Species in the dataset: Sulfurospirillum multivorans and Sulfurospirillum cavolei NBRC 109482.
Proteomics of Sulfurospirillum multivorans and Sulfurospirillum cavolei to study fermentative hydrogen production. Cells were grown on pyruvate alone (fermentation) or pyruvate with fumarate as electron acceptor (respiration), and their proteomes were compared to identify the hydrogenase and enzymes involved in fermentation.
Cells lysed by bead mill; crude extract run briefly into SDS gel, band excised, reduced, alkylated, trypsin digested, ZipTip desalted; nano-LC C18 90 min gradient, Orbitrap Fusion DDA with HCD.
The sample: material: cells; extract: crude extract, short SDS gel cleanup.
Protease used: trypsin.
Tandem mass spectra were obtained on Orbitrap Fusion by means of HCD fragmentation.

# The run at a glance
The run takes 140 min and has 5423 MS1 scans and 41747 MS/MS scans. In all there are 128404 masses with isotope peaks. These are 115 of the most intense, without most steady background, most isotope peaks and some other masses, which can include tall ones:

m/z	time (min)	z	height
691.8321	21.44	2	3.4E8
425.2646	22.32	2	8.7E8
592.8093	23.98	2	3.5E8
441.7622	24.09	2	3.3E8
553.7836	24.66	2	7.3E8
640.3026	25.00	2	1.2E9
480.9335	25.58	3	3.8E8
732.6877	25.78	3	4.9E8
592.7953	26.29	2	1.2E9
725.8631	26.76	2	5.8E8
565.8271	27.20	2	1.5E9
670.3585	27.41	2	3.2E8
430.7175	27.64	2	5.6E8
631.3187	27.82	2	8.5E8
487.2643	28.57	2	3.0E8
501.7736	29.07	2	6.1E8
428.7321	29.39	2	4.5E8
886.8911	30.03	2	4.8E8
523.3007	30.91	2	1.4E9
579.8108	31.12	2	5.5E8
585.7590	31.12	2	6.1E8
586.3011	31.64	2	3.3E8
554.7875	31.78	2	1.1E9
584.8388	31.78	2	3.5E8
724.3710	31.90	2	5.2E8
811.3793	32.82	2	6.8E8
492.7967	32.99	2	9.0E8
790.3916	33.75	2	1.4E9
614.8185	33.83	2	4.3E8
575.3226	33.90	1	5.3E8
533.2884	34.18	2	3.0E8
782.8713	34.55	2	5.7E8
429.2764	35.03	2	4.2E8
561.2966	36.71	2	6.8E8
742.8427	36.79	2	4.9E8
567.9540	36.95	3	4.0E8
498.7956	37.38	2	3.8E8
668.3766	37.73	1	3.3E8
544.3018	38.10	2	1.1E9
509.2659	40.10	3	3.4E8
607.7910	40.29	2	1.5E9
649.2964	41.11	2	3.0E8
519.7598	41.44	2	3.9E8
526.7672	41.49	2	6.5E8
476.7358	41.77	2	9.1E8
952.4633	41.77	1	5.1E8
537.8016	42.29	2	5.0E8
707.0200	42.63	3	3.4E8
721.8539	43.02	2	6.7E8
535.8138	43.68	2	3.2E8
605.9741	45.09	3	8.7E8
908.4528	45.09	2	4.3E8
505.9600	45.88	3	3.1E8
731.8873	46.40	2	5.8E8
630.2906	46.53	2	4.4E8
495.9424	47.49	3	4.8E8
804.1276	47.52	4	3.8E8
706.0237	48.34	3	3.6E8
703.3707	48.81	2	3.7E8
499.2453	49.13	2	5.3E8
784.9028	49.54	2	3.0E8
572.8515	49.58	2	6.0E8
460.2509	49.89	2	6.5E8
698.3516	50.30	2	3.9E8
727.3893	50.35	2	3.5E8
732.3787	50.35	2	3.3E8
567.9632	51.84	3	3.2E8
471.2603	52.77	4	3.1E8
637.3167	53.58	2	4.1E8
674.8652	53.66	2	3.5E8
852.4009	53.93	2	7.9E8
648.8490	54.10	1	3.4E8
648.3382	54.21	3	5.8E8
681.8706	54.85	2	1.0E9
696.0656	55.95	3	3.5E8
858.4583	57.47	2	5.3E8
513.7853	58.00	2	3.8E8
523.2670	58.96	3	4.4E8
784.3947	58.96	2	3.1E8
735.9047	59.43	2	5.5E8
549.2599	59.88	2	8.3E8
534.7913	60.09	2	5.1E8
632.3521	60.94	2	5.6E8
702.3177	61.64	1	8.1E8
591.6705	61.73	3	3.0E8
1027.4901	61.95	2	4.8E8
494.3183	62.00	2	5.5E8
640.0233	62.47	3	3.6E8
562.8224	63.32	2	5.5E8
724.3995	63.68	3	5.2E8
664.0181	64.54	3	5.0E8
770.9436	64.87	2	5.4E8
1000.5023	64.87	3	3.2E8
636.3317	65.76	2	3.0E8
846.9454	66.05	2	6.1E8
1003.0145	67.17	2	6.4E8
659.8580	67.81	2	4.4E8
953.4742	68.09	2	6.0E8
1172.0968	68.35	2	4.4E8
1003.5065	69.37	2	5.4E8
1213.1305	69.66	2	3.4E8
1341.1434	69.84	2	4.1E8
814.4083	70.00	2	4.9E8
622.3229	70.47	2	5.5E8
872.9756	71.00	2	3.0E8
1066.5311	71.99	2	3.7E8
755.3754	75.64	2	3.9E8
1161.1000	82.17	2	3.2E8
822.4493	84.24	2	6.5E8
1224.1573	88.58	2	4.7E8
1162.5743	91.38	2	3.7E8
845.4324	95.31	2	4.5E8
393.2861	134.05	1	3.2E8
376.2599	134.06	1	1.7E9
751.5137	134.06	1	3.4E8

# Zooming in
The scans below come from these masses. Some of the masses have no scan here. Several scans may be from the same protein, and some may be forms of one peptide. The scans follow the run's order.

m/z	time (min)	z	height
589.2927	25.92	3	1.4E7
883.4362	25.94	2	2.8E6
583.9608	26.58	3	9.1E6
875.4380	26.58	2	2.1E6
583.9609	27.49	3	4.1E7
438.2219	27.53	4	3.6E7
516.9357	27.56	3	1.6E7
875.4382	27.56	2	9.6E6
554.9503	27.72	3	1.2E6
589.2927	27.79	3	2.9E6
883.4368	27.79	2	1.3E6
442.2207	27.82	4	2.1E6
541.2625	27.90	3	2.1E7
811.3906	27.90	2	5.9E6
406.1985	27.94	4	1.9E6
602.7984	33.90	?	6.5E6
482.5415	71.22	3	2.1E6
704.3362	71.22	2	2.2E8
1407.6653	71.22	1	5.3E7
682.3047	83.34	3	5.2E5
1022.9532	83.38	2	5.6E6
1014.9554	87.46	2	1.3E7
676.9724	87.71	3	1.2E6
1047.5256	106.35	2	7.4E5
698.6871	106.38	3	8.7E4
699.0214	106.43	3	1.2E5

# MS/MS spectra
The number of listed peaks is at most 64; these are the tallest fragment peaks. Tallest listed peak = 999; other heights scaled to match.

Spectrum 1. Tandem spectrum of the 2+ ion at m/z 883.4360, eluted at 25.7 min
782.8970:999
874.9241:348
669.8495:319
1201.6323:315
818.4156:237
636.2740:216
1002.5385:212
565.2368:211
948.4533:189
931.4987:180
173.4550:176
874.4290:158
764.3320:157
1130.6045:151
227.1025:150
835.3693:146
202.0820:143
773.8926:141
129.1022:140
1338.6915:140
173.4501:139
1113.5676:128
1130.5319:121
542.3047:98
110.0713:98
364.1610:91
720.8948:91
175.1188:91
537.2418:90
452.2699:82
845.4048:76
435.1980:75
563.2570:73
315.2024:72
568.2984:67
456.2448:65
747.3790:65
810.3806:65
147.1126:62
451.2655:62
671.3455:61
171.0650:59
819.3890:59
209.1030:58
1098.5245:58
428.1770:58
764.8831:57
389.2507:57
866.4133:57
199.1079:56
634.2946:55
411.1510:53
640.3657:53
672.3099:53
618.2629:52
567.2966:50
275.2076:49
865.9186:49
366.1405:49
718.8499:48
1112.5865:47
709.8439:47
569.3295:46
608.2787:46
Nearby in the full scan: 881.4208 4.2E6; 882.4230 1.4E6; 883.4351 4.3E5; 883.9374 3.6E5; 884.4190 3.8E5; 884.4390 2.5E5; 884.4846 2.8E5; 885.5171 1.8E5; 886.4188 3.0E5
Fragment matches:
H immonium 110.0713
y1-H2O 129.1022
y1 147.1126
int. PE-CO 199.1079
b2 202.0820
int. HA 209.1030
int. PE 227.1025
y2 275.2076
int. PEH 364.1610
y3 389.2507
b4-NH3 411.1510
b4 428.1770
int. PEHA 435.1980
a5 537.2418
y4 542.3047
int. PEHAQ 563.2570
b5 565.2368
a6 608.2787
b6-H2O 618.2629
int. PEHAQA 634.2946
b6 636.2740
y11^2+ 669.8495
y5 671.3455
b7 764.3320
y13-H2O^2+ 773.8926
y13^2+ 782.8970
b14^2+ 810.3806
y6 818.4156
b8 835.3693
prec-H2O^2+ 874.4290
prec-NH3^2+ 874.9241
y7 931.4987
b9 948.4533
y8 1002.5385
y9-H2O 1112.5865
y9-NH3 1113.5676
y9 1130.6045
y10 1201.6323
y11 1338.6915
Leading candidate: SNPEHAQALFEH[Oxidation]NKK
Assignment confidence: good, 90%
Alternative assignments: none

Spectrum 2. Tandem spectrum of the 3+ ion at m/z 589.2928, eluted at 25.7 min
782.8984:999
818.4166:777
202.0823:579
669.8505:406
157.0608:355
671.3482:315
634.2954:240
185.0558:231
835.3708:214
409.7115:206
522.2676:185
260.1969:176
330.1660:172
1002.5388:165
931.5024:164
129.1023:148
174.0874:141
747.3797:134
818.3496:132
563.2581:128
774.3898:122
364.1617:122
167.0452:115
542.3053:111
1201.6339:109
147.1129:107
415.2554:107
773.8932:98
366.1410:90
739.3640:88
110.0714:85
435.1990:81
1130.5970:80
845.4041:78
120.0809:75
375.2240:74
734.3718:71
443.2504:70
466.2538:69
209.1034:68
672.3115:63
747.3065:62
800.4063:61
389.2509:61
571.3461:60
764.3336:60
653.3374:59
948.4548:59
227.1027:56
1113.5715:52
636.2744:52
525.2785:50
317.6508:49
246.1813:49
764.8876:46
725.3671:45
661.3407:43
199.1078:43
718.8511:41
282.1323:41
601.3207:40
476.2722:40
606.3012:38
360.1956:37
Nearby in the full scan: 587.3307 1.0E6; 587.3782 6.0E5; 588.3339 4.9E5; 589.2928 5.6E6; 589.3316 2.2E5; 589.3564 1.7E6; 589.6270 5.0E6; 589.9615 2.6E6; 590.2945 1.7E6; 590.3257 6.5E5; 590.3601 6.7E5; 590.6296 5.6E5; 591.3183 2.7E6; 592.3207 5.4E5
Same neutral mass as scan 1, in a different charge state and at about the same time. Recurring here: scan 1's y5, y6, y7, y8, y9, y10, y11^2+ and y13^2+.
Fragment matches:
H immonium 110.0714
F immonium 120.0809
y1-H2O 129.1023
y1 147.1129
a2 174.0874
b2-NH3 185.0558
int. PE-CO 199.1078
b2 202.0823
int. HA 209.1034
int. PE 227.1027
int. PEH 364.1617
y3 389.2509
y6^2+ 409.7115
int. PEHA 435.1990
y7^2+ 466.2538
y13^3+ 522.2676
y4-NH3 525.2785
y4 542.3053
int. PEHAQ 563.2581
y10^2+ 601.3207
int. PEHAQA 634.2954
b6 636.2744
y5-H2O 653.3374
y11-NH3^2+ 661.3407
y11^2+ 669.8505
y5 671.3482
y12-H2O^2+ 725.3671
y12^2+ 734.3718
b7-NH3 747.3065
b7 764.3336
y13-H2O^2+ 773.8932
y13-NH3^2+ 774.3898
y13^2+ 782.8984
y6-H2O 800.4063
b8-NH3 818.3496
y6 818.4166
b8 835.3708
y7 931.5024
b9 948.4548
y8 1002.5388
y9-NH3 1113.5715
y9 1130.5970
y10 1201.6339
Leading candidate: SNPEHAQALFEH[Oxidation]NKK
Assignment confidence: good, 90%
Alternative assignments: none

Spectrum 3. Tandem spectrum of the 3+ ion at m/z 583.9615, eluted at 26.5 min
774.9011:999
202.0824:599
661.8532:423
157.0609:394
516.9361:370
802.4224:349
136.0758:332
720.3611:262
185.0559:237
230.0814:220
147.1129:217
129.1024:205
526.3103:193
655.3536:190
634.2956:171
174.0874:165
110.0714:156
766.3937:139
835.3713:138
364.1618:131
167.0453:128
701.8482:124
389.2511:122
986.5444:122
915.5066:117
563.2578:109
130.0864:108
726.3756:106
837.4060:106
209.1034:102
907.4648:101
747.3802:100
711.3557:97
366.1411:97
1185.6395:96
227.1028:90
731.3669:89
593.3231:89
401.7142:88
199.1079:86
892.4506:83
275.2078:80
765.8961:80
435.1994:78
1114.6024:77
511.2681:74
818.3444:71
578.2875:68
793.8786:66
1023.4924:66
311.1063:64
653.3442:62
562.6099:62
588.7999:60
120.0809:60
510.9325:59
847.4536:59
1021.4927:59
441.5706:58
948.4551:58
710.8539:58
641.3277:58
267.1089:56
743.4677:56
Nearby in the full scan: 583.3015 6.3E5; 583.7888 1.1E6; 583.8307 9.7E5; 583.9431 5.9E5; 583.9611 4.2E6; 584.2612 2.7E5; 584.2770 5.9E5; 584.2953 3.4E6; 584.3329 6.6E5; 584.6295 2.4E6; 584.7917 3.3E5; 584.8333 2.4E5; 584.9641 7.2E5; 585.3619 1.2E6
Relative to scan 2, the neutral mass is about 15.99 Da lighter. Shared peaks include that scan's b2, b8, b9, y1 and y3. Moved by the same mass, divided by the ion's charge: that scan's y4 to 526.3103, y5 to 655.3536, y6 to 802.4224, y6^2+ to 401.7142, y7 to 915.5066.
Fragment matches:
H immonium 110.0714
F immonium 120.0809
y1-H2O 129.1024
y1-NH3 130.0864
y1 147.1129
a2 174.0874
b2-NH3 185.0559
int. PE-CO 199.1079
b2 202.0824
int. HA 209.1034
int. PE 227.1028
int. EH 267.1089
y2 275.2078
int. PEH 364.1618
y3 389.2511
y6^2+ 401.7142
int. PEHA 435.1994
y13^3+ 516.9361
y4 526.3103
int. PEHAQ 563.2578
prec-NH3^3+ 578.2875
y10^2+ 593.3231
int. PEHAQA 634.2956
y11-NH3^2+ 653.3442
y5 655.3536
y11^2+ 661.8532
y12^2+ 726.3756
y13-H2O^2+ 765.8961
y13-NH3^2+ 766.3937
y13^2+ 774.9011
b14-NH3^2+ 793.8786
y6 802.4224
b8-NH3 818.3444
b8 835.3713
y7 915.5066
b9 948.4551
y8 986.5444
y9 1114.6024
y10 1185.6395
Leading candidate: SNPEHAQALFEHNKK
Assignment confidence: firm, 99%
Alternative assignments: none

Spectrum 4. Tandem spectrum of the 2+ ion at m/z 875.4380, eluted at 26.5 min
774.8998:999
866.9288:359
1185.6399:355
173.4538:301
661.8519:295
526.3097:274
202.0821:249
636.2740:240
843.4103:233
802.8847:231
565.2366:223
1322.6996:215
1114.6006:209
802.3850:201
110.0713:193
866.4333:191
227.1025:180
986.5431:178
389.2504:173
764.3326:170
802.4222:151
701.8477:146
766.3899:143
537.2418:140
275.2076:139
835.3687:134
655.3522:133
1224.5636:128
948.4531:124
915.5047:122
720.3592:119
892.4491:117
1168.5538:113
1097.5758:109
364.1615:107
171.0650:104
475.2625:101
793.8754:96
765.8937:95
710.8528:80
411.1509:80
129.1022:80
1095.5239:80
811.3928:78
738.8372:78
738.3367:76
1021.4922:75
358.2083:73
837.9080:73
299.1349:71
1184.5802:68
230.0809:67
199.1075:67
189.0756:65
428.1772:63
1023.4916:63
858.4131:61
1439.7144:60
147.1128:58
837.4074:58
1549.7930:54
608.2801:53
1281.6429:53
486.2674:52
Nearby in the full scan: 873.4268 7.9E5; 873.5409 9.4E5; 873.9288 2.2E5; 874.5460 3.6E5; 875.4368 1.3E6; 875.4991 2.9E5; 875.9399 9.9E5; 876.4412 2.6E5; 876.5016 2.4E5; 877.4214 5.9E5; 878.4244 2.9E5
Same neutral mass as scan 3, in a different charge state and at about the same time. Recurring here: that scan's y5, y6, y7, y8, y9, y10, y11^2+ and y13^2+.
Fragment matches:
H immonium 110.0713
y1-H2O 129.1022
y1 147.1128
int. PE-CO 199.1075
b2 202.0821
int. PE 227.1025
y2 275.2076
b3 299.1349
int. PEH 364.1615
y3 389.2504
b4-NH3 411.1509
b4 428.1772
y4 526.3097
a5 537.2418
b5 565.2366
a6 608.2801
b6 636.2740
y5 655.3522
y11^2+ 661.8519
b13^2+ 738.3367
b13^2+ M+1 738.8372
b7 764.3326
y13-H2O^2+ 765.8937
y13-NH3^2+ 766.3899
y13^2+ 774.8998
b14-NH3^2+ 793.8754
b14^2+ 802.3850
y6 802.4222
b14^2+ M+1 802.8847
b8 835.3687
prec-H2O^2+ 866.4333
prec-NH3^2+ 866.9288
y7 915.5047
b9 948.4531
y8 986.5431
b10 1095.5239
y9-NH3 1097.5758
y9 1114.6006
y10 1185.6399
b11 1224.5636
y11 1322.6996
Leading candidate: SNPEHAQALFEHNKK
Assignment confidence: firm, 99%
Alternative assignments: none

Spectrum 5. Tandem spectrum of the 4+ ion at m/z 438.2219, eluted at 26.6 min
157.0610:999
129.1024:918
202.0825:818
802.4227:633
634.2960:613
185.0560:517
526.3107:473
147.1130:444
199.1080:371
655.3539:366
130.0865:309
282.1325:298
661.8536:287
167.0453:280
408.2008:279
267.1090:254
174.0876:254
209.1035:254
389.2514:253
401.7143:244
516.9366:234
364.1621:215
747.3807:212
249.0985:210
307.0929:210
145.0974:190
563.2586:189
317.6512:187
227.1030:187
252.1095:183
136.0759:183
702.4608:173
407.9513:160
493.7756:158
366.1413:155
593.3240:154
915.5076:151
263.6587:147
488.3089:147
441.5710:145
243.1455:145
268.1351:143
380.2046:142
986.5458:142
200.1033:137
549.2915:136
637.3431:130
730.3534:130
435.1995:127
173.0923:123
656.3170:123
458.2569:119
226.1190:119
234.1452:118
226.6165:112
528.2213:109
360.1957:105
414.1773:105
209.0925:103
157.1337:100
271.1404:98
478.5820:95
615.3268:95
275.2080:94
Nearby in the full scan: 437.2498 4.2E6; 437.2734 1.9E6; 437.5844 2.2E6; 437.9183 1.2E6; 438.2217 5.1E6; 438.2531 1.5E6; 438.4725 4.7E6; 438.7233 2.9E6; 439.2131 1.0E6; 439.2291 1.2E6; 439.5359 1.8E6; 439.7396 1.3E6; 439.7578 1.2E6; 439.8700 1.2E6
The same neutral mass as scan 4, in a different charge state and at about the same time. Shared peaks include scan 4's y2, y3, y4, y5, y6, y7, y8 and y11^2+.
Fragment matches:
y1-H2O 129.1024
y1-NH3 130.0865
y1 147.1130
a2 174.0876
b2-NH3 185.0560
int. PE-CO 199.1080
int. AQ 200.1033
b2 202.0825
int. PE-H2O 209.0925
int. HA 209.1035
int. PE 227.1030
int. NK 243.1455
int. EH-H2O 249.0985
int. HN 252.1095
y4^2+ 263.6587
int. EH 267.1090
a3 271.1404
y2 275.2080
int. PEH 364.1621
int. HNK 380.2046
y3 389.2514
y6^2+ 401.7143
int. HAQA 408.2008
int. FEH 414.1773
int. PEHA 435.1995
y11^3+ 441.5710
y7^2+ 458.2569
y8^2+ 493.7756
y13^3+ 516.9366
y4 526.3107
int. FEHN 528.2213
y9-NH3^2+ 549.2915
int. PEHAQ 563.2586
y10^2+ 593.3240
int. PEHAQA 634.2960
y5-H2O 637.3431
y5 655.3539
y11^2+ 661.8536
y6 802.4227
y7 915.5076
y8 986.5458
Leading candidate: SNPEHAQALFEHNKK
Assignment confidence: firm, 99%
Alternative assignments: none

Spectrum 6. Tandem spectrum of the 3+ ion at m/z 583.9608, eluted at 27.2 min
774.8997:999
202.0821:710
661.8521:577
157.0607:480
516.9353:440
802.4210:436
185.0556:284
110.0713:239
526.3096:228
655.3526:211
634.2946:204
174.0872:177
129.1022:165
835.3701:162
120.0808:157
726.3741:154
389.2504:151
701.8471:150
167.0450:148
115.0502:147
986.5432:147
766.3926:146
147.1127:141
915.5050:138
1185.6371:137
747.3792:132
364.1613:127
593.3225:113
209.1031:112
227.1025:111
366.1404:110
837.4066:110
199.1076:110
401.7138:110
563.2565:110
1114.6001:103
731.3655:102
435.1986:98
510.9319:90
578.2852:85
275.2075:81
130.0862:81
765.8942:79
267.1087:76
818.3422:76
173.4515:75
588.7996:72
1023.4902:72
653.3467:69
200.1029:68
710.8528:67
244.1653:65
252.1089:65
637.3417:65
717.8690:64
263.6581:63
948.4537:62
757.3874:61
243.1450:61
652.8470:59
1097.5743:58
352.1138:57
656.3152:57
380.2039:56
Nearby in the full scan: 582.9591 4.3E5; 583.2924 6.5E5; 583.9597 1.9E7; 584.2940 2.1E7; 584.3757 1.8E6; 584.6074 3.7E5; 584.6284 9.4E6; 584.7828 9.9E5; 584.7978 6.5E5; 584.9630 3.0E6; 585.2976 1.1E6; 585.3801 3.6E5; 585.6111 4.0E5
The same neutral mass as scan 4, at another charge. Shared peaks include scan 4's y5, y6, y7, y8, y9, y10, y11^2+ and y13^2+.
Fragment matches:
H immonium 110.0713
F immonium 120.0808
y1-H2O 129.1022
y1-NH3 130.0862
y1 147.1127
a2 174.0872
b2-NH3 185.0556
int. PE-CO 199.1076
int. AQ 200.1029
b2 202.0821
int. HA 209.1031
int. PE 227.1025
int. NK 243.1450
int. HN 252.1089
y4^2+ 263.6581
int. EH 267.1087
y2 275.2075
int. PEH 364.1613
int. HNK 380.2039
y3 389.2504
y6^2+ 401.7138
int. PEHA 435.1986
y13^3+ 516.9353
y4 526.3096
int. PEHAQ 563.2565
prec-NH3^3+ 578.2852
y10^2+ 593.3225
int. PEHAQA 634.2946
y5-H2O 637.3417
y11-H2O^2+ 652.8470
y11-H2O^2+ M+1 653.3467
y5 655.3526
y11^2+ 661.8521
y12^2+ 726.3741
y13-H2O^2+ 765.8942
y13-NH3^2+ 766.3926
y13^2+ 774.8997
y6 802.4210
b8-NH3 818.3422
b8 835.3701
y7 915.5050
b9 948.4537
y8 986.5432
y9-NH3 1097.5743
y9 1114.6001
y10 1185.6371
Leading candidate: SNPEHAQALFEHNKK
Assignment confidence: firm, 99%
Alternative assignments: none

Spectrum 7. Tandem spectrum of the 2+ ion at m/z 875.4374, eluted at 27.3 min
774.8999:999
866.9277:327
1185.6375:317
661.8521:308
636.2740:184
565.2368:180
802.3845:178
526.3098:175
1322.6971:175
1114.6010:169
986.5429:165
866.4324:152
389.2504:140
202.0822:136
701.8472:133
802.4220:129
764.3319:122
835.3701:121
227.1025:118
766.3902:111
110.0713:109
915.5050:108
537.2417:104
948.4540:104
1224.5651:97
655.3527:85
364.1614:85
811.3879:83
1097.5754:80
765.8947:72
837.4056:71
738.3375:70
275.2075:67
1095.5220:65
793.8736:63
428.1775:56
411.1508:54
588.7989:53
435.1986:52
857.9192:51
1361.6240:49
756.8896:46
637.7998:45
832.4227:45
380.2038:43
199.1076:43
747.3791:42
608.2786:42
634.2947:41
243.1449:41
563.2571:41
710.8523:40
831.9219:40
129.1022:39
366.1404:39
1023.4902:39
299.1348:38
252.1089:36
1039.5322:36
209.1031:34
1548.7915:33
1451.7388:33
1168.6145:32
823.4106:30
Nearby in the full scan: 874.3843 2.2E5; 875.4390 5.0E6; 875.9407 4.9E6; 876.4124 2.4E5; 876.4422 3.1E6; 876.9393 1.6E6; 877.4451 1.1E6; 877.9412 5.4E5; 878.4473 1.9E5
The same neutral mass as scan 6, in a different charge state and at about the same time. Shared peaks include that scan's y5, y6, y7, y8, y9, y10, y11^2+ and y13^2+.
Fragment matches:
H immonium 110.0713
y1-H2O 129.1022
int. PE-CO 199.1076
b2 202.0822
int. HA 209.1031
int. PE 227.1025
int. NK 243.1449
int. HN 252.1089
y2 275.2075
b3 299.1348
int. PEH 364.1614
int. HNK 380.2038
y3 389.2504
b4-NH3 411.1508
b4 428.1775
int. PEHA 435.1986
y4 526.3098
a5 537.2417
int. PEHAQ 563.2571
b5 565.2368
a6 608.2786
int. PEHAQA 634.2947
b6 636.2740
y5 655.3527
y11^2+ 661.8521
b13^2+ 738.3375
b7 764.3319
y13-H2O^2+ 765.8947
y13-NH3^2+ 766.3902
y13^2+ 774.8999
b14-NH3^2+ 793.8736
b14^2+ 802.3845
y6 802.4220
y14-NH3^2+ 823.4106
y14^2+ 831.9219
y14^2+ M+1 832.4227
b8 835.3701
prec-H2O^2+ 866.4324
prec-NH3^2+ 866.9277
y7 915.5050
b9 948.4540
y8 986.5429
b10 1095.5220
y9-NH3 1097.5754
y9 1114.6010
y10-NH3 1168.6145
y10 1185.6375
b11 1224.5651
y11 1322.6971
b12 1361.6240
y12 1451.7388
y13 1548.7915
Leading candidate: SNPEHAQALFEHNKK
Assignment confidence: firm, 99%
Alternative assignments: none

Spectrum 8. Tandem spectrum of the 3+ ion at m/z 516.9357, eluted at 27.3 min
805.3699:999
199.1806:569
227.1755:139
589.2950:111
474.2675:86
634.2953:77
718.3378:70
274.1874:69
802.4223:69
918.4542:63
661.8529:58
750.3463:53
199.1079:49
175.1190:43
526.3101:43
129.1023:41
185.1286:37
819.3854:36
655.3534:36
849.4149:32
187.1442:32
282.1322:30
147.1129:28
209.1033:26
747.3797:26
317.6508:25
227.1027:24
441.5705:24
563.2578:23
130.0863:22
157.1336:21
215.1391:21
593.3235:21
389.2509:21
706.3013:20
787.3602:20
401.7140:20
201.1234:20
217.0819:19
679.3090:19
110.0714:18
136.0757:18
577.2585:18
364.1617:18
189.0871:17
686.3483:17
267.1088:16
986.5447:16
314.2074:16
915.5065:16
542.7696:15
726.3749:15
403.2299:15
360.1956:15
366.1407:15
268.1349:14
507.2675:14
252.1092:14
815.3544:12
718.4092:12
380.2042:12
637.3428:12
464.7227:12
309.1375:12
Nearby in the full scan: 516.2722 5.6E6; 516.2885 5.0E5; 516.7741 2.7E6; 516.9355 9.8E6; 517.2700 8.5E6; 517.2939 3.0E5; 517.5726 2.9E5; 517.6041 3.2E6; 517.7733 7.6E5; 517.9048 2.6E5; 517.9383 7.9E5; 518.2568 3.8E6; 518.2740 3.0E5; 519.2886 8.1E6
Against scan 5, this peptide measures about 201.07 Da lighter. The peaks in common include that scan's y5, y6, y6^2+, y7, y8, y10^2+, y11^2+ and y11^3+.
Fragment matches:
H immonium 110.0714
y1-H2O 129.1023
y1-NH3 130.0863
y1 147.1129
a2 199.1079
b2 227.1027
b5^2+ 282.1322
b6-NH3^2+ 309.1375
b6^2+ 317.6508
b3 364.1617
y3 389.2509
y6^2+ 401.7140
y11^3+ 441.5705
y4 526.3101
b5 563.2578
y10^2+ 593.3235
b6 634.2953
y5-H2O 637.3428
y5 655.3534
y11^2+ 661.8529
y12^2+ 726.3749
b7 747.3797
y6 802.4223
y7 915.5065
y8 986.5447
Leading candidate: PEHAQALFEHNKK
Assignment confidence: firm, 99%
Alternative assignments: none

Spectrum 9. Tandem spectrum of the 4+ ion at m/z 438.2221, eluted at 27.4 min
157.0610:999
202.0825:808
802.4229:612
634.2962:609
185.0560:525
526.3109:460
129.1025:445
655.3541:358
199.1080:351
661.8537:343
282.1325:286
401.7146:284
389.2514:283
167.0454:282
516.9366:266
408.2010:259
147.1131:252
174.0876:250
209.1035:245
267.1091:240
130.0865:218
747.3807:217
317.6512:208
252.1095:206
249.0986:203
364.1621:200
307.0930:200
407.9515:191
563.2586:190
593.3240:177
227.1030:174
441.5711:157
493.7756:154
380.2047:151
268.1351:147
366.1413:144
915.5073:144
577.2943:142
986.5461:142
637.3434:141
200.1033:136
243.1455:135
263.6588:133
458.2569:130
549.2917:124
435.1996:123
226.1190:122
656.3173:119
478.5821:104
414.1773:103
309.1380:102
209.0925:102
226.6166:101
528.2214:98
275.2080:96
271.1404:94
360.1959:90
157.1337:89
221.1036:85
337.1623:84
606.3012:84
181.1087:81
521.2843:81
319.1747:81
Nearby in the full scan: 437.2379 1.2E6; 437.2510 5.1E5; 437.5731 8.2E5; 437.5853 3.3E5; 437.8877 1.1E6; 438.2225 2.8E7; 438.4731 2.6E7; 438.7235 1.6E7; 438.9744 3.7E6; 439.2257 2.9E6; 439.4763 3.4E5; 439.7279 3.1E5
Same precursor as scan 5. Recurring here: that scan's y7, y7^2+, y8, y8^2+, y10^2+, y11^2+, y11^3+ and y13^3+.
Fragment matches:
y1-H2O 129.1025
y1-NH3 130.0865
y1 147.1131
a2 174.0876
int. HA-CO 181.1087
b2-NH3 185.0560
int. PE-CO 199.1080
int. AQ 200.1033
b2 202.0825
int. PE-H2O 209.0925
int. HA 209.1035
int. PE 227.1030
int. NK 243.1455
int. EH-H2O 249.0986
int. HN 252.1095
y4^2+ 263.6588
int. EH 267.1091
a3 271.1404
y2 275.2080
y5-H2O^2+ 319.1747
int. HAQ 337.1623
int. PEH 364.1621
int. HNK 380.2047
y3 389.2514
y6^2+ 401.7146
int. HAQA 408.2010
int. FEH 414.1773
int. PEHA 435.1996
y11^3+ 441.5711
y7^2+ 458.2569
y8^2+ 493.7756
y13^3+ 516.9366
y4 526.3109
int. FEHN 528.2214
y9-NH3^2+ 549.2917
int. PEHAQ 563.2586
y10^2+ 593.3240
int. PEHAQA 634.2962
y5-H2O 637.3434
y5 655.3541
y11^2+ 661.8537
y6 802.4229
y7 915.5073
y8 986.5461
Leading candidate: SNPEHAQALFEHNKK
Assignment confidence: firm, 99%
Alternative assignments: none

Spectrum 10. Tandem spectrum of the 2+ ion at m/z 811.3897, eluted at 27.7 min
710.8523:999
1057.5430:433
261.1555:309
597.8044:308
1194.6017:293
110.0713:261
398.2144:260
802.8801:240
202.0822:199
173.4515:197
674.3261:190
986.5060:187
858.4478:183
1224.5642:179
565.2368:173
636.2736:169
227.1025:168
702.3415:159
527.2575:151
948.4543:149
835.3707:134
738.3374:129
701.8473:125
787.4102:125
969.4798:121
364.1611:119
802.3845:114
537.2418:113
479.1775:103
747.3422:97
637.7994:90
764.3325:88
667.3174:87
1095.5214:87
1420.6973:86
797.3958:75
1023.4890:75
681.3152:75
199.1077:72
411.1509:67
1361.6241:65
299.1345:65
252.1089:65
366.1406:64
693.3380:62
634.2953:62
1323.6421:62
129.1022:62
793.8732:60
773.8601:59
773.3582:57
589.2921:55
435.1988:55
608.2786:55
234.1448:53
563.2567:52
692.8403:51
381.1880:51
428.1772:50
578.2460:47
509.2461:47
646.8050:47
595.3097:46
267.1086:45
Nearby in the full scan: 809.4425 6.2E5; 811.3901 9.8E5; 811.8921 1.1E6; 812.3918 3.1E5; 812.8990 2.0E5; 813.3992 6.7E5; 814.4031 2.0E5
Relative to scan 5, the neutral mass is about 128.09 Da lighter. Shared peaks include that scan's b2. Moved by the same mass: that scan's y3 to 261.1555 (y2 here), y4 to 398.2144 (y3 here), y5 to 527.2575 (y4 here), y6 to 674.3261 (y5 here), y7 to 787.4102 (y6 here).
Fragment matches:
H immonium 110.0713
y1-H2O 129.1022
int. PE-CO 199.1077
b2 202.0822
int. PE 227.1025
int. HN 252.1089
y2 261.1555
int. EH 267.1086
b3 299.1345
int. PEH 364.1611
y3-NH3 381.1880
y3 398.2144
b4-NH3 411.1509
b4 428.1772
int. PEHA 435.1988
y4-H2O 509.2461
y4 527.2575
a5 537.2418
int. PEHAQ 563.2567
b5 565.2368
y10-NH3^2+ 589.2921
y10^2+ 597.8044
a6 608.2786
int. PEHAQA 634.2953
b6 636.2736
y5 674.3261
b12^2+ 681.3152
y12-H2O^2+ 701.8473
y12-NH3^2+ 702.3415
y12^2+ 710.8523
b13^2+ 738.3374
b7 764.3325
y6 787.4102
prec-H2O^2+ 802.3845
prec-NH3^2+ 802.8801
b8 835.3707
y7 858.4478
b9 948.4543
y8-NH3 969.4798
y8 986.5060
y9 1057.5430
b10 1095.5214
y10 1194.6017
b11 1224.5642
y11 1323.6421
b12 1361.6241
y12 1420.6973
Leading candidate: SNPEHAQALFEHNK
Assignment confidence: firm, 99%
Alternative assignments: none

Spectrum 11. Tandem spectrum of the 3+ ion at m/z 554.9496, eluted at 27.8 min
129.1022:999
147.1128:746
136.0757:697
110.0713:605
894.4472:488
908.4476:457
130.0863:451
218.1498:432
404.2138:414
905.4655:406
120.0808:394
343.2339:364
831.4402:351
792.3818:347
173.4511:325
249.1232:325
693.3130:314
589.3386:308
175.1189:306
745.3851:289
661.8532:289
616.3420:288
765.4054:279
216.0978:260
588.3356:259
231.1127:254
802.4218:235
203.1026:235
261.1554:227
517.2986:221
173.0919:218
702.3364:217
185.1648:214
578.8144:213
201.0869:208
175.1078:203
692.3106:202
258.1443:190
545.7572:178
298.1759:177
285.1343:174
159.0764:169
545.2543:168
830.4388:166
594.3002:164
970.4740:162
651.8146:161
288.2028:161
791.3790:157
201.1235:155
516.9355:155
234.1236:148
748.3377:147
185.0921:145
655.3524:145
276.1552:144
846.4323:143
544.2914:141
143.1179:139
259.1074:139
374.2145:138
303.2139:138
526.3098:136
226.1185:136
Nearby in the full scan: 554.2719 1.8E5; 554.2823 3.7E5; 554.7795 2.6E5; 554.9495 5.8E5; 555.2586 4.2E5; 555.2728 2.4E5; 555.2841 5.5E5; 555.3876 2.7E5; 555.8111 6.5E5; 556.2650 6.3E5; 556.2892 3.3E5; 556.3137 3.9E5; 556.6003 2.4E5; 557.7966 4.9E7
Relative to scan 5, the neutral mass is about 87.03 Da lighter. Shared peaks include scan 5's y1, y4, y5, y6, y11^2+ and y13^3+.
Fragment matches:
H immonium 110.0713
F immonium 120.0808
y1-H2O 129.1022
y1-NH3 130.0863
y1 147.1128
y13^3+ 516.9355
y4 526.3098
y5 655.3524
y11^2+ 661.8532
b7 748.3377
y6 802.4218
Leading candidate: NPEHAQALFEHNKK
Assignment confidence: good, 90%
Alternative assignments: none

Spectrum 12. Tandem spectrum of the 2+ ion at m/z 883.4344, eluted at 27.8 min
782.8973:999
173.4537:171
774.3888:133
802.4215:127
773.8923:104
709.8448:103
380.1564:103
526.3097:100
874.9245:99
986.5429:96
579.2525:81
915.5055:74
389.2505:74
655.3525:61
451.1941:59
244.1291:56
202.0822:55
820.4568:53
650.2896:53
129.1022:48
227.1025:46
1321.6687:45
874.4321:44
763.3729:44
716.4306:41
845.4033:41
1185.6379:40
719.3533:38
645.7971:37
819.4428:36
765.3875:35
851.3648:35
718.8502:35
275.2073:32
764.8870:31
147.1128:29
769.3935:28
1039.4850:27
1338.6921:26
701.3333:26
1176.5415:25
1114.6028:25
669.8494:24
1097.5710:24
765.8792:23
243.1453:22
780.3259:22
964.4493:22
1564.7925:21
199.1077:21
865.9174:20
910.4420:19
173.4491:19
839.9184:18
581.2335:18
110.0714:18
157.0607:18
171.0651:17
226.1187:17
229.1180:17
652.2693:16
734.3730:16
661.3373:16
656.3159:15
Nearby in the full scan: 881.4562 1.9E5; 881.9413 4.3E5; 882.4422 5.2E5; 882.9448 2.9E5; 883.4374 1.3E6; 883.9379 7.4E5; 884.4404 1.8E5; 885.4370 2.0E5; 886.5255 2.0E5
The same neutral mass as scan 2, in a different charge state, but 2 min later. A modification may sit on another residue here, which would move the fragments between the two sites. Recurring here: scan 2's b2, y1, y3, y11^2+, y12^2+ and y13^2+.
Fragment matches:
H immonium 110.0714
y1-H2O 129.1022
y1 147.1128
int. PE-CO 199.1077
b2 202.0822
int. PE 227.1025
int. NK 243.1453
y2 275.2073
int. PEH[Oxidation] 380.1564
y3 389.2505
int. PEH[Oxidation]A 451.1941
y4 526.3097
int. PEH[Oxidation]AQ 579.2525
b5 581.2335
int. PEH[Oxidation]AQA 650.2896
b6 652.2693
y5 655.3525
y11-NH3^2+ 661.3373
y11^2+ 669.8494
y12^2+ 734.3730
y13-H2O^2+ 773.8923
y13-NH3^2+ 774.3888
b7 780.3259
y13^2+ 782.8973
y6 802.4215
y14^2+ 839.9184
b8 851.3648
prec-H2O^2+ 874.4321
prec-NH3^2+ 874.9245
y7 915.5055
b9 964.4493
y8 986.5429
y9-NH3 1097.5710
y9 1114.6028
y10 1185.6379
y11-NH3 1321.6687
y11 1338.6921
y13 1564.7925
Leading candidate: SNPEH[Oxidation]AQALFEHNKK
Assignment confidence: good, 90%
Alternative assignments: none

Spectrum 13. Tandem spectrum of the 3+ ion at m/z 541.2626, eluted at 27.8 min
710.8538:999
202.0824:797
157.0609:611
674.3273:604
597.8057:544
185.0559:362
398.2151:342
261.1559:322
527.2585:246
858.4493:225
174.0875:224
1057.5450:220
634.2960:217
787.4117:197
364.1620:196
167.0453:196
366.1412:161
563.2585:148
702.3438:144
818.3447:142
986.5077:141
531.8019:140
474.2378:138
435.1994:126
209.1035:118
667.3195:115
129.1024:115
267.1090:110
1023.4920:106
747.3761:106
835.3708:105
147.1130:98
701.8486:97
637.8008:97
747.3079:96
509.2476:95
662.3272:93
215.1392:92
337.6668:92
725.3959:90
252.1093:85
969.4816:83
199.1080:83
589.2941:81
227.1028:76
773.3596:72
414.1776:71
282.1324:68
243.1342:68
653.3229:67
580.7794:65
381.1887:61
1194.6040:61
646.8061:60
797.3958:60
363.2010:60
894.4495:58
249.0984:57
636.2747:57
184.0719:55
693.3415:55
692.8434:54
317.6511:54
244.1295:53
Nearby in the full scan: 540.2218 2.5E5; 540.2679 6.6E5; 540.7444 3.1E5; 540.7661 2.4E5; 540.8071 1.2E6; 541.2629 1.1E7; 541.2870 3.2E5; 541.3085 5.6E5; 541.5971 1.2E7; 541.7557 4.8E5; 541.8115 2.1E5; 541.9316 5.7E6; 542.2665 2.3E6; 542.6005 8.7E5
Same neutral mass as scan 10, at another charge and at about the same time. The peaks in common include scan 10's y5, y6, y7, y8, y9, y10, y10^2+ and y12^2+.
Fragment matches:
y1-H2O 129.1024
y1 147.1130
a2 174.0875
b2-H2O 184.0719
b2-NH3 185.0559
int. PE-CO 199.1080
b2 202.0824
int. HA 209.1035
int. PE 227.1028
y2-NH3 244.1295
int. EH-H2O 249.0984
int. HN 252.1093
y2 261.1559
int. EH 267.1090
y5^2+ 337.6668
int. PEH 364.1620
y3-NH3 381.1887
y3 398.2151
int. FEH 414.1776
int. PEHA 435.1994
y12^3+ 474.2378
y4-H2O 509.2476
y4 527.2585
int. PEHAQ 563.2585
y10-NH3^2+ 589.2941
y10^2+ 597.8057
int. PEHAQA 634.2960
b6 636.2747
y11-H2O^2+ 653.3229
y11^2+ 662.3272
y5 674.3273
y12-H2O^2+ 701.8486
y12-NH3^2+ 702.3438
y12^2+ 710.8538
b7-NH3 747.3079
y6 787.4117
b8-NH3 818.3447
b8 835.3708
y7 858.4493
y8-NH3 969.4816
y8 986.5077
y9 1057.5450
y10 1194.6040
Leading candidate: SNPEHAQALFEHNK
Assignment confidence: firm, 99%
Alternative assignments: none

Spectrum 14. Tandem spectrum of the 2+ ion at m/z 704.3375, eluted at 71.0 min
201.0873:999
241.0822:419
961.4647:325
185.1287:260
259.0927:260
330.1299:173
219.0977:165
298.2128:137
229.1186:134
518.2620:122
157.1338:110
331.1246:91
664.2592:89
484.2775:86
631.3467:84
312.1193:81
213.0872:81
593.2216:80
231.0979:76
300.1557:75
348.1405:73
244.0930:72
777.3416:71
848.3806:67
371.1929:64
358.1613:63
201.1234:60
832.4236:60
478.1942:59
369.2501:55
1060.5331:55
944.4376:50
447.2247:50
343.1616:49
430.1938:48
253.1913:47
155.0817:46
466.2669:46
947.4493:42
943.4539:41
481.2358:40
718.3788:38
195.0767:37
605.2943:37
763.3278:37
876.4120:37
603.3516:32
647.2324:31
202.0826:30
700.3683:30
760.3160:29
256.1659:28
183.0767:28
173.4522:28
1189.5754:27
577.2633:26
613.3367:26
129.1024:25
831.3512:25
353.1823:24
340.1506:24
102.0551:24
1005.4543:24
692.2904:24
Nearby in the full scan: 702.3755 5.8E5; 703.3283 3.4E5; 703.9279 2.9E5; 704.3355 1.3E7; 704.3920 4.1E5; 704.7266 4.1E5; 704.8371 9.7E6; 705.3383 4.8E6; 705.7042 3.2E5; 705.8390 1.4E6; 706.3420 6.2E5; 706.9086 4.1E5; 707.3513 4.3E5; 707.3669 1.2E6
Fragment matches:
E immonium 102.0551
a2 157.1338
b2 185.1287
y2-H2O 201.0873
int. EV-CO 201.1234
int. SN 202.0826
y2 219.0977
int. EV 229.1186
int. EE-CO 231.0979
int. EE-H2O 241.0822
int. NE 244.0930
int. AIA 256.1659
int. EE 259.0927
b3 298.2128
int. IAD 300.1557
y3-H2O 330.1299
int. SNE 331.1246
int. EVE-H2O 340.1506
int. NEV 343.1616
y3 348.1405
int. EVE 358.1613
b4 369.2501
int. AIAD 371.1929
int. SNEV 430.1938
int. IADF 447.2247
b5-H2O 466.2669
int. FSNE 478.1942
b5 484.2775
a6 603.3516
b6-H2O 613.3367
b6 631.3467
b7-H2O 700.3683
b7 718.3788
b8 832.4236
b9-H2O 943.4539
b9-NH3 944.4376
b9 961.4647
b10 1060.5331
b11 1189.5754
Leading candidate: LAIADFSNEVEEA
Assignment confidence: firm, 99%
Alternative assignments: none

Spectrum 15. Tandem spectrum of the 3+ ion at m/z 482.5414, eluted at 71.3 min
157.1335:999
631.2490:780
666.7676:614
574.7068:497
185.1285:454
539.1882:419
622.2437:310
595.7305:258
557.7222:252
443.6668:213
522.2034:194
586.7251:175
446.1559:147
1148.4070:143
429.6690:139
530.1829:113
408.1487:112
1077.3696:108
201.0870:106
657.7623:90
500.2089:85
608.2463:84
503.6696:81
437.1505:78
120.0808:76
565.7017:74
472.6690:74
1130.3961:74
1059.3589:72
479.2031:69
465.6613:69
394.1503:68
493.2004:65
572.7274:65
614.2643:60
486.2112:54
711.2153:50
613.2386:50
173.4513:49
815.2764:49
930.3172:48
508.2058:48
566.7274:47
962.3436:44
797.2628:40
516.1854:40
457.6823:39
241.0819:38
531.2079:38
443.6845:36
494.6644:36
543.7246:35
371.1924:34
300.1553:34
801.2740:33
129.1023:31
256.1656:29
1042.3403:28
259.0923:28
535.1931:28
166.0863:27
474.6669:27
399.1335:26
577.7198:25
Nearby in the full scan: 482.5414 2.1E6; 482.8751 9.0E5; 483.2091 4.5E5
Fragment matches:
F immonium 120.0808
a2 157.1335
b2 185.1285
y2-H2O 201.0870
int. AIA 256.1656
int. IAD 300.1553
int. AIAD 371.1924
y6-NH3 711.2153
y7-H2O 797.2628
y7 815.2764
y8 962.3436
y9-H2O 1059.3589
y9 1077.3696
y10-H2O 1130.3961
y10 1148.4070
Leading candidate: LAIADFSNEVEEA and a calcium ion in place of two protons (+37.947 Da), position not fixed by the fragments
Assignment confidence: tentative, 40%
Alternative assignments: none

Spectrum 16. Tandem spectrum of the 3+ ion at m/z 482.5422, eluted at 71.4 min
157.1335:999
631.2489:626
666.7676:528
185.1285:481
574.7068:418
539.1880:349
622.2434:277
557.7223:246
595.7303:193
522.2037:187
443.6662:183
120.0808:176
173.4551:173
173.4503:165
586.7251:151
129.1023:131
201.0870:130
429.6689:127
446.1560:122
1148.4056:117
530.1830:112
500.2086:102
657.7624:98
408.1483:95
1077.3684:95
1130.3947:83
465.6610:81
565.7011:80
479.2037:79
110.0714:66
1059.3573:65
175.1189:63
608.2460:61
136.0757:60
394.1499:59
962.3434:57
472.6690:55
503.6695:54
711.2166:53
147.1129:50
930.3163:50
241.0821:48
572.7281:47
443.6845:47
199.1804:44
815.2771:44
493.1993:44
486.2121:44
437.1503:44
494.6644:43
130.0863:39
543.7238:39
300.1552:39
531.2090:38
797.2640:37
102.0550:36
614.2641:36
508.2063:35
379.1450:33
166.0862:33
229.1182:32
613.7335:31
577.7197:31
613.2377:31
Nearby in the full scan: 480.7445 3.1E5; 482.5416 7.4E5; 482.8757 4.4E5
Fragment matches:
E immonium 102.0550
F immonium 120.0808
a2 157.1335
b2 185.1285
y2-H2O 201.0870
int. IAD 300.1552
y6-NH3 711.2166
y7-H2O 797.2640
y7 815.2771
y8 962.3434
y9-H2O 1059.3573
y9 1077.3684
y10-H2O 1130.3947
y10 1148.4056
Leading candidate: LAIADFSNEVEEA, carrying a calcium ion in place of two protons (+37.947 Da) at an undetermined site
Assignment confidence: tentative, 40%
Alternative assignments: none

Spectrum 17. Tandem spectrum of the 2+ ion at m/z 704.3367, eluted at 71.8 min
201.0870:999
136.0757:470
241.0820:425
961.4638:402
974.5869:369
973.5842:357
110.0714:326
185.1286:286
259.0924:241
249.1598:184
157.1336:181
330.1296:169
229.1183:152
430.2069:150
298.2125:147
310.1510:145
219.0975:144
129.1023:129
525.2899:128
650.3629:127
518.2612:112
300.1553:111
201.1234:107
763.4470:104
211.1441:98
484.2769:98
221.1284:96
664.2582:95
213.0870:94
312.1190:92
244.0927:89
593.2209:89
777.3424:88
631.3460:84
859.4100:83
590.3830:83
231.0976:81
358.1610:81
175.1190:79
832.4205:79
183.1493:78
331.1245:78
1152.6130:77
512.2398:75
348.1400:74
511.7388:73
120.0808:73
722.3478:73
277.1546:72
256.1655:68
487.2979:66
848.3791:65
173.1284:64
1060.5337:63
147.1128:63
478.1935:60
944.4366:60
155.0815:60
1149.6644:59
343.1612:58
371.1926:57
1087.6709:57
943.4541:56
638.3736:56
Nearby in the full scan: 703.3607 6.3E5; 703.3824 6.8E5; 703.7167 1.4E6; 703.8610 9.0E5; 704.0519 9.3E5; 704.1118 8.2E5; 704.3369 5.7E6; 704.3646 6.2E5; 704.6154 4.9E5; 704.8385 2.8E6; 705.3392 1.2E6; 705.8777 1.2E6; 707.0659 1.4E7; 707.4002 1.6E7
The same precursor as scan 14. Recurring here: scan 14's b3, b5, b6, b8, b9, b10, y2 and y3.
Fragment matches:
F immonium 120.0808
a2 157.1336
b2 185.1286
y2-H2O 201.0870
y2 219.0975
int. AIA 256.1655
b3 298.2125
int. IAD 300.1553
y3-H2O 330.1296
int. SNE 331.1245
int. NEV 343.1612
y3 348.1400
int. EVE 358.1610
int. AIAD 371.1926
int. FSNE 478.1935
b5 484.2769
b6 631.3460
b8 832.4205
b9-H2O 943.4541
b9-NH3 944.4366
b9 961.4638
b10 1060.5337
Leading candidate: LAIADFSNEVEEA
Assignment confidence: firm, 99%
Alternative assignments: none

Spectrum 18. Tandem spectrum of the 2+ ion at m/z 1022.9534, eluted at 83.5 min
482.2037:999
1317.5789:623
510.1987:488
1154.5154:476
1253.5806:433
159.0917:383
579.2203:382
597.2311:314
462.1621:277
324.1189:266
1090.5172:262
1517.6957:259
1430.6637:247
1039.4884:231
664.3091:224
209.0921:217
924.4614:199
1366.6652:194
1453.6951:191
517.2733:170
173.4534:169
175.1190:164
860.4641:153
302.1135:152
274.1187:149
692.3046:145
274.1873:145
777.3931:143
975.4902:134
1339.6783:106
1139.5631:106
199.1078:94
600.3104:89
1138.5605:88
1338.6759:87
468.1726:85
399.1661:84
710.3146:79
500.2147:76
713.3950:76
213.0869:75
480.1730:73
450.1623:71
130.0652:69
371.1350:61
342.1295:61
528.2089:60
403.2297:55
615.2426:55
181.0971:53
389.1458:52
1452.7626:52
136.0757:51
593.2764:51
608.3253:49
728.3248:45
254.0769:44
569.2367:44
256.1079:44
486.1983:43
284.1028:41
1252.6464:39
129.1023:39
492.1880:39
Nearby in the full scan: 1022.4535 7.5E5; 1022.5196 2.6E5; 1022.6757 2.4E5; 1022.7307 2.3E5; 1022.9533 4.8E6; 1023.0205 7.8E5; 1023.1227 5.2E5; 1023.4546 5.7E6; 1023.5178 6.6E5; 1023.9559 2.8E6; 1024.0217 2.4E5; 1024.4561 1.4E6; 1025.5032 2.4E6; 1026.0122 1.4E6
Fragment matches:
Y immonium 136.0757
W immonium 159.0917
y1 175.1190
a2 199.1078
b2-H2O 209.0921
int. PD 213.0869
int. WS-H2O 256.1079
int. WS 274.1187
y2 274.1873
int. DW 302.1135
b3-H2O 324.1189
b3 342.1295
int. DWS-H2O 371.1350
int. DWS 389.1458
int. PDW 399.1661
y3 403.2297
int. PDWS 486.1983
a4 500.2147
b4-H2O 510.1987
y4 517.2733
b4 528.2089
b5-H2O 597.2311
y5-CH4SO 600.3104
b5 615.2426
y5 664.3091
b6-H2O 710.3146
y6-CH4SO 713.3950
b6 728.3248
y6 777.3931
y7-CH4SO 860.4641
y7 924.4614
y8-CH4SO 975.4902
y8 1039.4884
y9-CH4SO 1090.5172
y9 1154.5154
y10-CH4SO 1253.5806
y10 1317.5789
y11-CH4SO 1366.6652
y11 1430.6637
y12-CH4SO 1453.6951
y12 1517.6957
Leading candidate: EPDWSLYDDFLM[Oxidation]NEVR
Assignment confidence: firm, 99%
Alternative assignments: none

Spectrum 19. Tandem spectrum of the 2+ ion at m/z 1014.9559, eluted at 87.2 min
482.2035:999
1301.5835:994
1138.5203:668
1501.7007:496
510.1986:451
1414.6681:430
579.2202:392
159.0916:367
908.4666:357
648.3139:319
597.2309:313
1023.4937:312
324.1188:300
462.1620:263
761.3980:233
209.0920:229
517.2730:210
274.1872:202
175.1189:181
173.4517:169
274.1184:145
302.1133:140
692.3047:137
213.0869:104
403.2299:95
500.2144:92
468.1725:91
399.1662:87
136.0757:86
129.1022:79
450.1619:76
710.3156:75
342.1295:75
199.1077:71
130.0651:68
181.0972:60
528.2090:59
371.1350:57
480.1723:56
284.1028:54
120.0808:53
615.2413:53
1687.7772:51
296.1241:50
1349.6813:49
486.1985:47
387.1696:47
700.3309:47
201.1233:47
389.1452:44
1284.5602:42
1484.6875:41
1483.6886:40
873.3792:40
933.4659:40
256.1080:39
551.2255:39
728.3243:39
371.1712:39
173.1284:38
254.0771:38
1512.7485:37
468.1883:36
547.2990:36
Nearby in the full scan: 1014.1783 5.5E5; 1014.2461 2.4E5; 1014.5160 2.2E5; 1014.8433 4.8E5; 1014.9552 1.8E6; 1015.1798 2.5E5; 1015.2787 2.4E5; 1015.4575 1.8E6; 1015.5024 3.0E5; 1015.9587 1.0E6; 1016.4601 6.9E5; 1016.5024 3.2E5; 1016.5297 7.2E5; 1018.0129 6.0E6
Relative to scan 18, the neutral mass is about 15.99 Da lighter. Shared peaks include scan 18's b3, b4, b5, b6, y1, y2, y3 and y4. Shifted by that mass: that scan's y5 to 648.3139, y6 to 761.3980, y7 to 908.4666, y8 to 1023.4937, y9 to 1138.5203.
Fragment matches:
F immonium 120.0808
Y immonium 136.0757
W immonium 159.0916
int. SL-CO 173.1284
y1 175.1189
a2 199.1077
int. SL 201.1233
b2-H2O 209.0920
int. PD 213.0869
int. WS-H2O 256.1080
int. WS 274.1184
y2 274.1872
int. DW 302.1133
b3-H2O 324.1188
b3 342.1295
int. DWS-H2O 371.1350
int. DWS 389.1452
int. PDW 399.1662
y3 403.2299
int. PDWS 486.1985
a4 500.2144
b4-H2O 510.1986
y4 517.2730
b4 528.2090
b5-H2O 597.2309
b5 615.2413
y5 648.3139
a6 700.3309
b6-H2O 710.3156
b6 728.3243
y6 761.3980
b7-H2O 873.3792
y7 908.4666
y8 1023.4937
y9 1138.5203
y10-NH3 1284.5602
y10 1301.5835
y11 1414.6681
y12-H2O 1483.6886
y12-H2O M+1 1484.6875
y12 1501.7007
y13 1687.7772
Leading candidate: EPDWSLYDDFLMNEVR
Assignment confidence: firm, 99%
Alternative assignments: none

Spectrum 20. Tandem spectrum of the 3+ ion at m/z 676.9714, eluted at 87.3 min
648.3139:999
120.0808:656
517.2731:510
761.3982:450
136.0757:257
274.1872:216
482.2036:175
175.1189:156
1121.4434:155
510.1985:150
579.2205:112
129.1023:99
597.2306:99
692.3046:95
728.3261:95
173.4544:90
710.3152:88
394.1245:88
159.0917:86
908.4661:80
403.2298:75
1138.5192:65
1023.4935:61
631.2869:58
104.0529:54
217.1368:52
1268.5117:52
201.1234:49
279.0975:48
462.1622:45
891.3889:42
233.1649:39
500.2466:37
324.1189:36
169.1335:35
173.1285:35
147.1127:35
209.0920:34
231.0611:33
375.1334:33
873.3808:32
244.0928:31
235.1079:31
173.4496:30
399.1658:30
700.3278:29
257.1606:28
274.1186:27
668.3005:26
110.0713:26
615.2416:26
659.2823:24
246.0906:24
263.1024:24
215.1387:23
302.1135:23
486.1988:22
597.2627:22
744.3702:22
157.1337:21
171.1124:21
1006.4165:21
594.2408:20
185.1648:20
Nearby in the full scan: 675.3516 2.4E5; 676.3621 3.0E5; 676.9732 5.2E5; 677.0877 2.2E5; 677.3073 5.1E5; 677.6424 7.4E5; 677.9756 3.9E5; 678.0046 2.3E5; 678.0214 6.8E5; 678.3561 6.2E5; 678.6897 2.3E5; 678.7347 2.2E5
Same neutral mass as scan 19, in a different charge state and at about the same time. The peaks in common include scan 19's y2, y3, y4, y5, y6, y7, y8 and y9.
Fragment matches:
M immonium 104.0529
F immonium 120.0808
Y immonium 136.0757
W immonium 159.0917
int. SL-CO 173.1285
y1 175.1189
int. SL 201.1234
b2-H2O 209.0920
int. DD 231.0611
int. DF-CO 235.1079
int. NE 244.0928
int. MN 246.0906
y2-NH3 257.1606
int. DF 263.1024
int. WS 274.1186
y2 274.1872
int. YD 279.0975
int. DW 302.1135
b3-H2O 324.1189
int. MNE 375.1334
int. YDD 394.1245
int. PDW 399.1658
y3 403.2298
int. PDWS 486.1988
y4-NH3 500.2466
b4-H2O 510.1985
y4 517.2731
b5-H2O 597.2306
b5 615.2416
y5-NH3 631.2869
y5 648.3139
a6 700.3278
b6-H2O 710.3152
b6 728.3261
y6-NH3 744.3702
y6 761.3982
b7-H2O 873.3808
b7 891.3889
y7 908.4661
b8 1006.4165
y8 1023.4935
b9 1121.4434
y9 1138.5192
b10 1268.5117
Leading candidate: EPDWSLYDDFLMNEVR
Assignment confidence: firm, 99%
Alternative assignments: none

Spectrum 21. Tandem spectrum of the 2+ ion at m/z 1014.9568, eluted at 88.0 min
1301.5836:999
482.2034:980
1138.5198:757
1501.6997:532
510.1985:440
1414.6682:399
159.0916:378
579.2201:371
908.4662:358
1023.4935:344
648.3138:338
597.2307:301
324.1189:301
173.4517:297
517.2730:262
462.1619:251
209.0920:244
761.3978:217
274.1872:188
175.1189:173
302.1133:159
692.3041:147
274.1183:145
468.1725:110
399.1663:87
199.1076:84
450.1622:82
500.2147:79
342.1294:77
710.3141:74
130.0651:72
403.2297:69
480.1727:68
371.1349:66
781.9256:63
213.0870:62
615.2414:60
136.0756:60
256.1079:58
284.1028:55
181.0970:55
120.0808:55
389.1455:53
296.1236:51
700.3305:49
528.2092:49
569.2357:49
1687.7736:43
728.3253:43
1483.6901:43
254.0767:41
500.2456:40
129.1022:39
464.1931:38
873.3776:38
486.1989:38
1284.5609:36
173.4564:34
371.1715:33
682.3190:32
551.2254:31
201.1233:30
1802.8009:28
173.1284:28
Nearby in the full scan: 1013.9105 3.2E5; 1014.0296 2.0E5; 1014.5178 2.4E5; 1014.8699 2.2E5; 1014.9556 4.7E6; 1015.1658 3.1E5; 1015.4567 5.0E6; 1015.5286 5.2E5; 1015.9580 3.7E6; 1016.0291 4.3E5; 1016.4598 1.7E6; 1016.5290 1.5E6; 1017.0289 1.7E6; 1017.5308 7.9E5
Same precursor as scan 19. Shared peaks include scan 19's y6, y7, y8, y9, y10, y11, y12 and y13.
Fragment matches:
F immonium 120.0808
Y immonium 136.0756
W immonium 159.0916
int. SL-CO 173.1284
y1 175.1189
a2 199.1076
int. SL 201.1233
b2-H2O 209.0920
int. PD 213.0870
int. WS-H2O 256.1079
int. WS 274.1183
y2 274.1872
int. DW 302.1133
b3-H2O 324.1189
b3 342.1294
int. DWS-H2O 371.1349
int. DWS 389.1455
int. PDW 399.1663
y3 403.2297
int. PDWS 486.1989
a4 500.2147
y4-NH3 500.2456
b4-H2O 510.1985
y4 517.2730
b4 528.2092
b5-H2O 597.2307
b5 615.2414
y5 648.3138
a6 700.3305
b6-H2O 710.3141
b6 728.3253
y6 761.3978
b7-H2O 873.3776
y7 908.4662
y8 1023.4935
y9 1138.5198
y10-NH3 1284.5609
y10 1301.5836
y11 1414.6682
y12-H2O 1483.6901
y12 1501.6997
y13 1687.7736
y14 1802.8009
Leading candidate: EPDWSLYDDFLMNEVR
Assignment confidence: firm, 99%
Alternative assignments: none

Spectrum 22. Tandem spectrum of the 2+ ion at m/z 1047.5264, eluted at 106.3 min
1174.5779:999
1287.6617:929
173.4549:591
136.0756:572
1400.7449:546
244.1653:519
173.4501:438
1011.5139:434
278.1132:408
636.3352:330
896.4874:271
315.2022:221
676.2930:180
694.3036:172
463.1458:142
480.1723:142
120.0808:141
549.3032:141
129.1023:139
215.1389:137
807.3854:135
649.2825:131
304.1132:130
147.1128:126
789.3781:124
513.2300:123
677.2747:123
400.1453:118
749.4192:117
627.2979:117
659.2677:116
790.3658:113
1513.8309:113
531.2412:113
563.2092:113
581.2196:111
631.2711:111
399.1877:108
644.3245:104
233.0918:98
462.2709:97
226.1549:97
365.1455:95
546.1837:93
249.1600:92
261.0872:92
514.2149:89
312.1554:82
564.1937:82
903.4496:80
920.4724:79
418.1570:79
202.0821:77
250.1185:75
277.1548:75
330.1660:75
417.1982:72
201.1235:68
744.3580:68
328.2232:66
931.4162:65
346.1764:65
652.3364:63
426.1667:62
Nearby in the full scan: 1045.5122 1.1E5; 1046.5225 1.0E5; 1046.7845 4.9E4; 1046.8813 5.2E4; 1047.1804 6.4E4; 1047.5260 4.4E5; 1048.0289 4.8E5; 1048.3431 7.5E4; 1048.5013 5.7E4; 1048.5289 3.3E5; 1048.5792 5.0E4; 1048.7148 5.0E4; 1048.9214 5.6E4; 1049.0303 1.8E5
Fragment matches:
F immonium 120.0808
y1-H2O 129.1023
Y immonium 136.0756
y1 147.1128
int. IS 201.1235
int. NS 202.0821
int. TL 215.1389
y2-H2O 226.1549
y2 244.1653
int. LY-CO 249.1600
a2 250.1185
b2-NH3 261.0872
int. LY 277.1548
b2 278.1132
int. SDT 304.1132
int. DTL-H2O 312.1554
y3 315.2022
int. TLL 328.2232
int. DTL 330.1660
b3 365.1455
int. SDTL 417.1982
int. NSDT 418.1570
int. YDF 426.1667
y4 462.2709
b4-NH3 463.1458
b4 480.1723
y5 549.3032
b5-H2O 563.2092
b5-NH3 564.1937
b5 581.2196
y6 636.3352
b6-H2O 676.2930
b6-NH3 677.2747
b6 694.3036
y7 749.4192
b7-H2O 789.3781
b7-NH3 790.3658
b7 807.3854
y8 896.4874
b8-NH3 903.4496
b8 920.4724
y9 1011.5139
y10 1174.5779
y11 1287.6617
y12 1400.7449
y13 1513.8309
Leading candidate: YNSDTLLLYDFISSFAPK
Assignment confidence: firm, 99%
Alternative assignments: none

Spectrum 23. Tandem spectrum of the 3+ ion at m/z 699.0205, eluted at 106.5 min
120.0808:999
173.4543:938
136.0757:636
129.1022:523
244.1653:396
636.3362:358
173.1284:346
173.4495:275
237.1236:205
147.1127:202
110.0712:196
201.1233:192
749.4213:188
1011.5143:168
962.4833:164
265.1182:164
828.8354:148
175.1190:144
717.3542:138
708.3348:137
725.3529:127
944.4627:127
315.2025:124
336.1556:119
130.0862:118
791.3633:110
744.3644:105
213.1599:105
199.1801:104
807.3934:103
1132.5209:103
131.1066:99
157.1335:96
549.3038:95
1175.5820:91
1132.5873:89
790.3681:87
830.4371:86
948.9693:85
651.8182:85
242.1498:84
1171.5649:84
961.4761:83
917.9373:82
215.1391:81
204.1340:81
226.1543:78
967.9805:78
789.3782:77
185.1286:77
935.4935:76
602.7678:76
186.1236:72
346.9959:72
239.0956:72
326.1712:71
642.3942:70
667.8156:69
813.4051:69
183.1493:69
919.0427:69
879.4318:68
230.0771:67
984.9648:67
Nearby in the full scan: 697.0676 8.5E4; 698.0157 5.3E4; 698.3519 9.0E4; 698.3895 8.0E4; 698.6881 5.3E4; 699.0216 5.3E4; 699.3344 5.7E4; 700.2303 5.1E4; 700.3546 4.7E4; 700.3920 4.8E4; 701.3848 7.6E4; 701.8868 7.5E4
Fragment matches:
F immonium 120.0808
y1-H2O 129.1022
y1-NH3 130.0862
Y immonium 136.0757
y1 147.1127
y2-H2O 226.1543
y2 244.1653
y3 315.2025
y5 549.3038
y6 636.3362
y7 749.4213
b7-H2O 789.3782
b7-NH3 790.3681
b7 807.3934
y9 1011.5143
Leading candidate: YNSDTLLLYDFISSFAPK with an M+1 precursor
Assignment confidence: good, 90%
Alternative assignments: none

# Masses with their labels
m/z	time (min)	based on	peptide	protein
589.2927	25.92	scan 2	SNPEHAQALFEH[Oxidation]NKK	por
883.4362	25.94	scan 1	SNPEHAQALFEH[Oxidation]NKK	por
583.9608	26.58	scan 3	SNPEHAQALFEHNKK	por
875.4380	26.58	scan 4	SNPEHAQALFEHNKK	por
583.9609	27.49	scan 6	SNPEHAQALFEHNKK	por
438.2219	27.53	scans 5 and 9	SNPEHAQALFEHNKK	por
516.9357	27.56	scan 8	PEHAQALFEHNKK	por
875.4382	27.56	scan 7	SNPEHAQALFEHNKK	por
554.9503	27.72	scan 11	NPEHAQALFEHNKK	por
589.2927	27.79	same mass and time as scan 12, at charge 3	SNPEH[Oxidation]AQALFEHNKK	por
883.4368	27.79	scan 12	SNPEH[Oxidation]AQALFEHNKK	por
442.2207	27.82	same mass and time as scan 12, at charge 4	SNPEH[Oxidation]AQALFEHNKK	por
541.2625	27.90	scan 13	SNPEHAQALFEHNK	por
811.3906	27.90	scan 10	SNPEHAQALFEHNK	por
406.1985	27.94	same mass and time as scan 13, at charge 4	SNPEHAQALFEHNK	por
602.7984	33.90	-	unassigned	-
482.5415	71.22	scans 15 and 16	LAIADFSNEVEEA + a calcium ion in place of two protons (+37.947 Da) (site open) (only a guess)	por, if the peptide is right
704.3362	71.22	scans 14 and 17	LAIADFSNEVEEA	por
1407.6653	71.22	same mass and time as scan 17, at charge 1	LAIADFSNEVEEA	por
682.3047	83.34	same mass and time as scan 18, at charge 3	EPDWSLYDDFLM[Oxidation]NEVR	por
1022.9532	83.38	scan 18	EPDWSLYDDFLM[Oxidation]NEVR	por
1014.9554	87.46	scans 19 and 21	EPDWSLYDDFLMNEVR	por
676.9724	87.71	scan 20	EPDWSLYDDFLMNEVR	por
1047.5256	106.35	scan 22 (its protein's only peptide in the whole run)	YNSDTLLLYDFISSFAPK	Methyltransferase (A0AA86ANW0) (rests on one peptide)
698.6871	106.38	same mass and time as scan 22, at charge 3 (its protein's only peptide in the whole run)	YNSDTLLLYDFISSFAPK	Methyltransferase (A0AA86ANW0) (rests on one peptide)
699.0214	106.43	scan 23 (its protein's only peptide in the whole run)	YNSDTLLLYDFISSFAPK with an M+1 precursor	Methyltransferase (A0AA86ANW0) (rests on one peptide)

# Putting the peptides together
- Scans 1, 2, 3, 4, 5, 6, 7, 8, 9, 10, 11, 12, 13, 14, 17, 18, 19, 20 and 21: 6 peptides of Pyruvate-ferredoxin/flavodoxin oxidoreductase (por, A0AA86AQI5). These scans cover residues 1127-1142, 1149-1163 and 1175-1187 of its 1187 residues. Scans 15 and 16 may belong here too.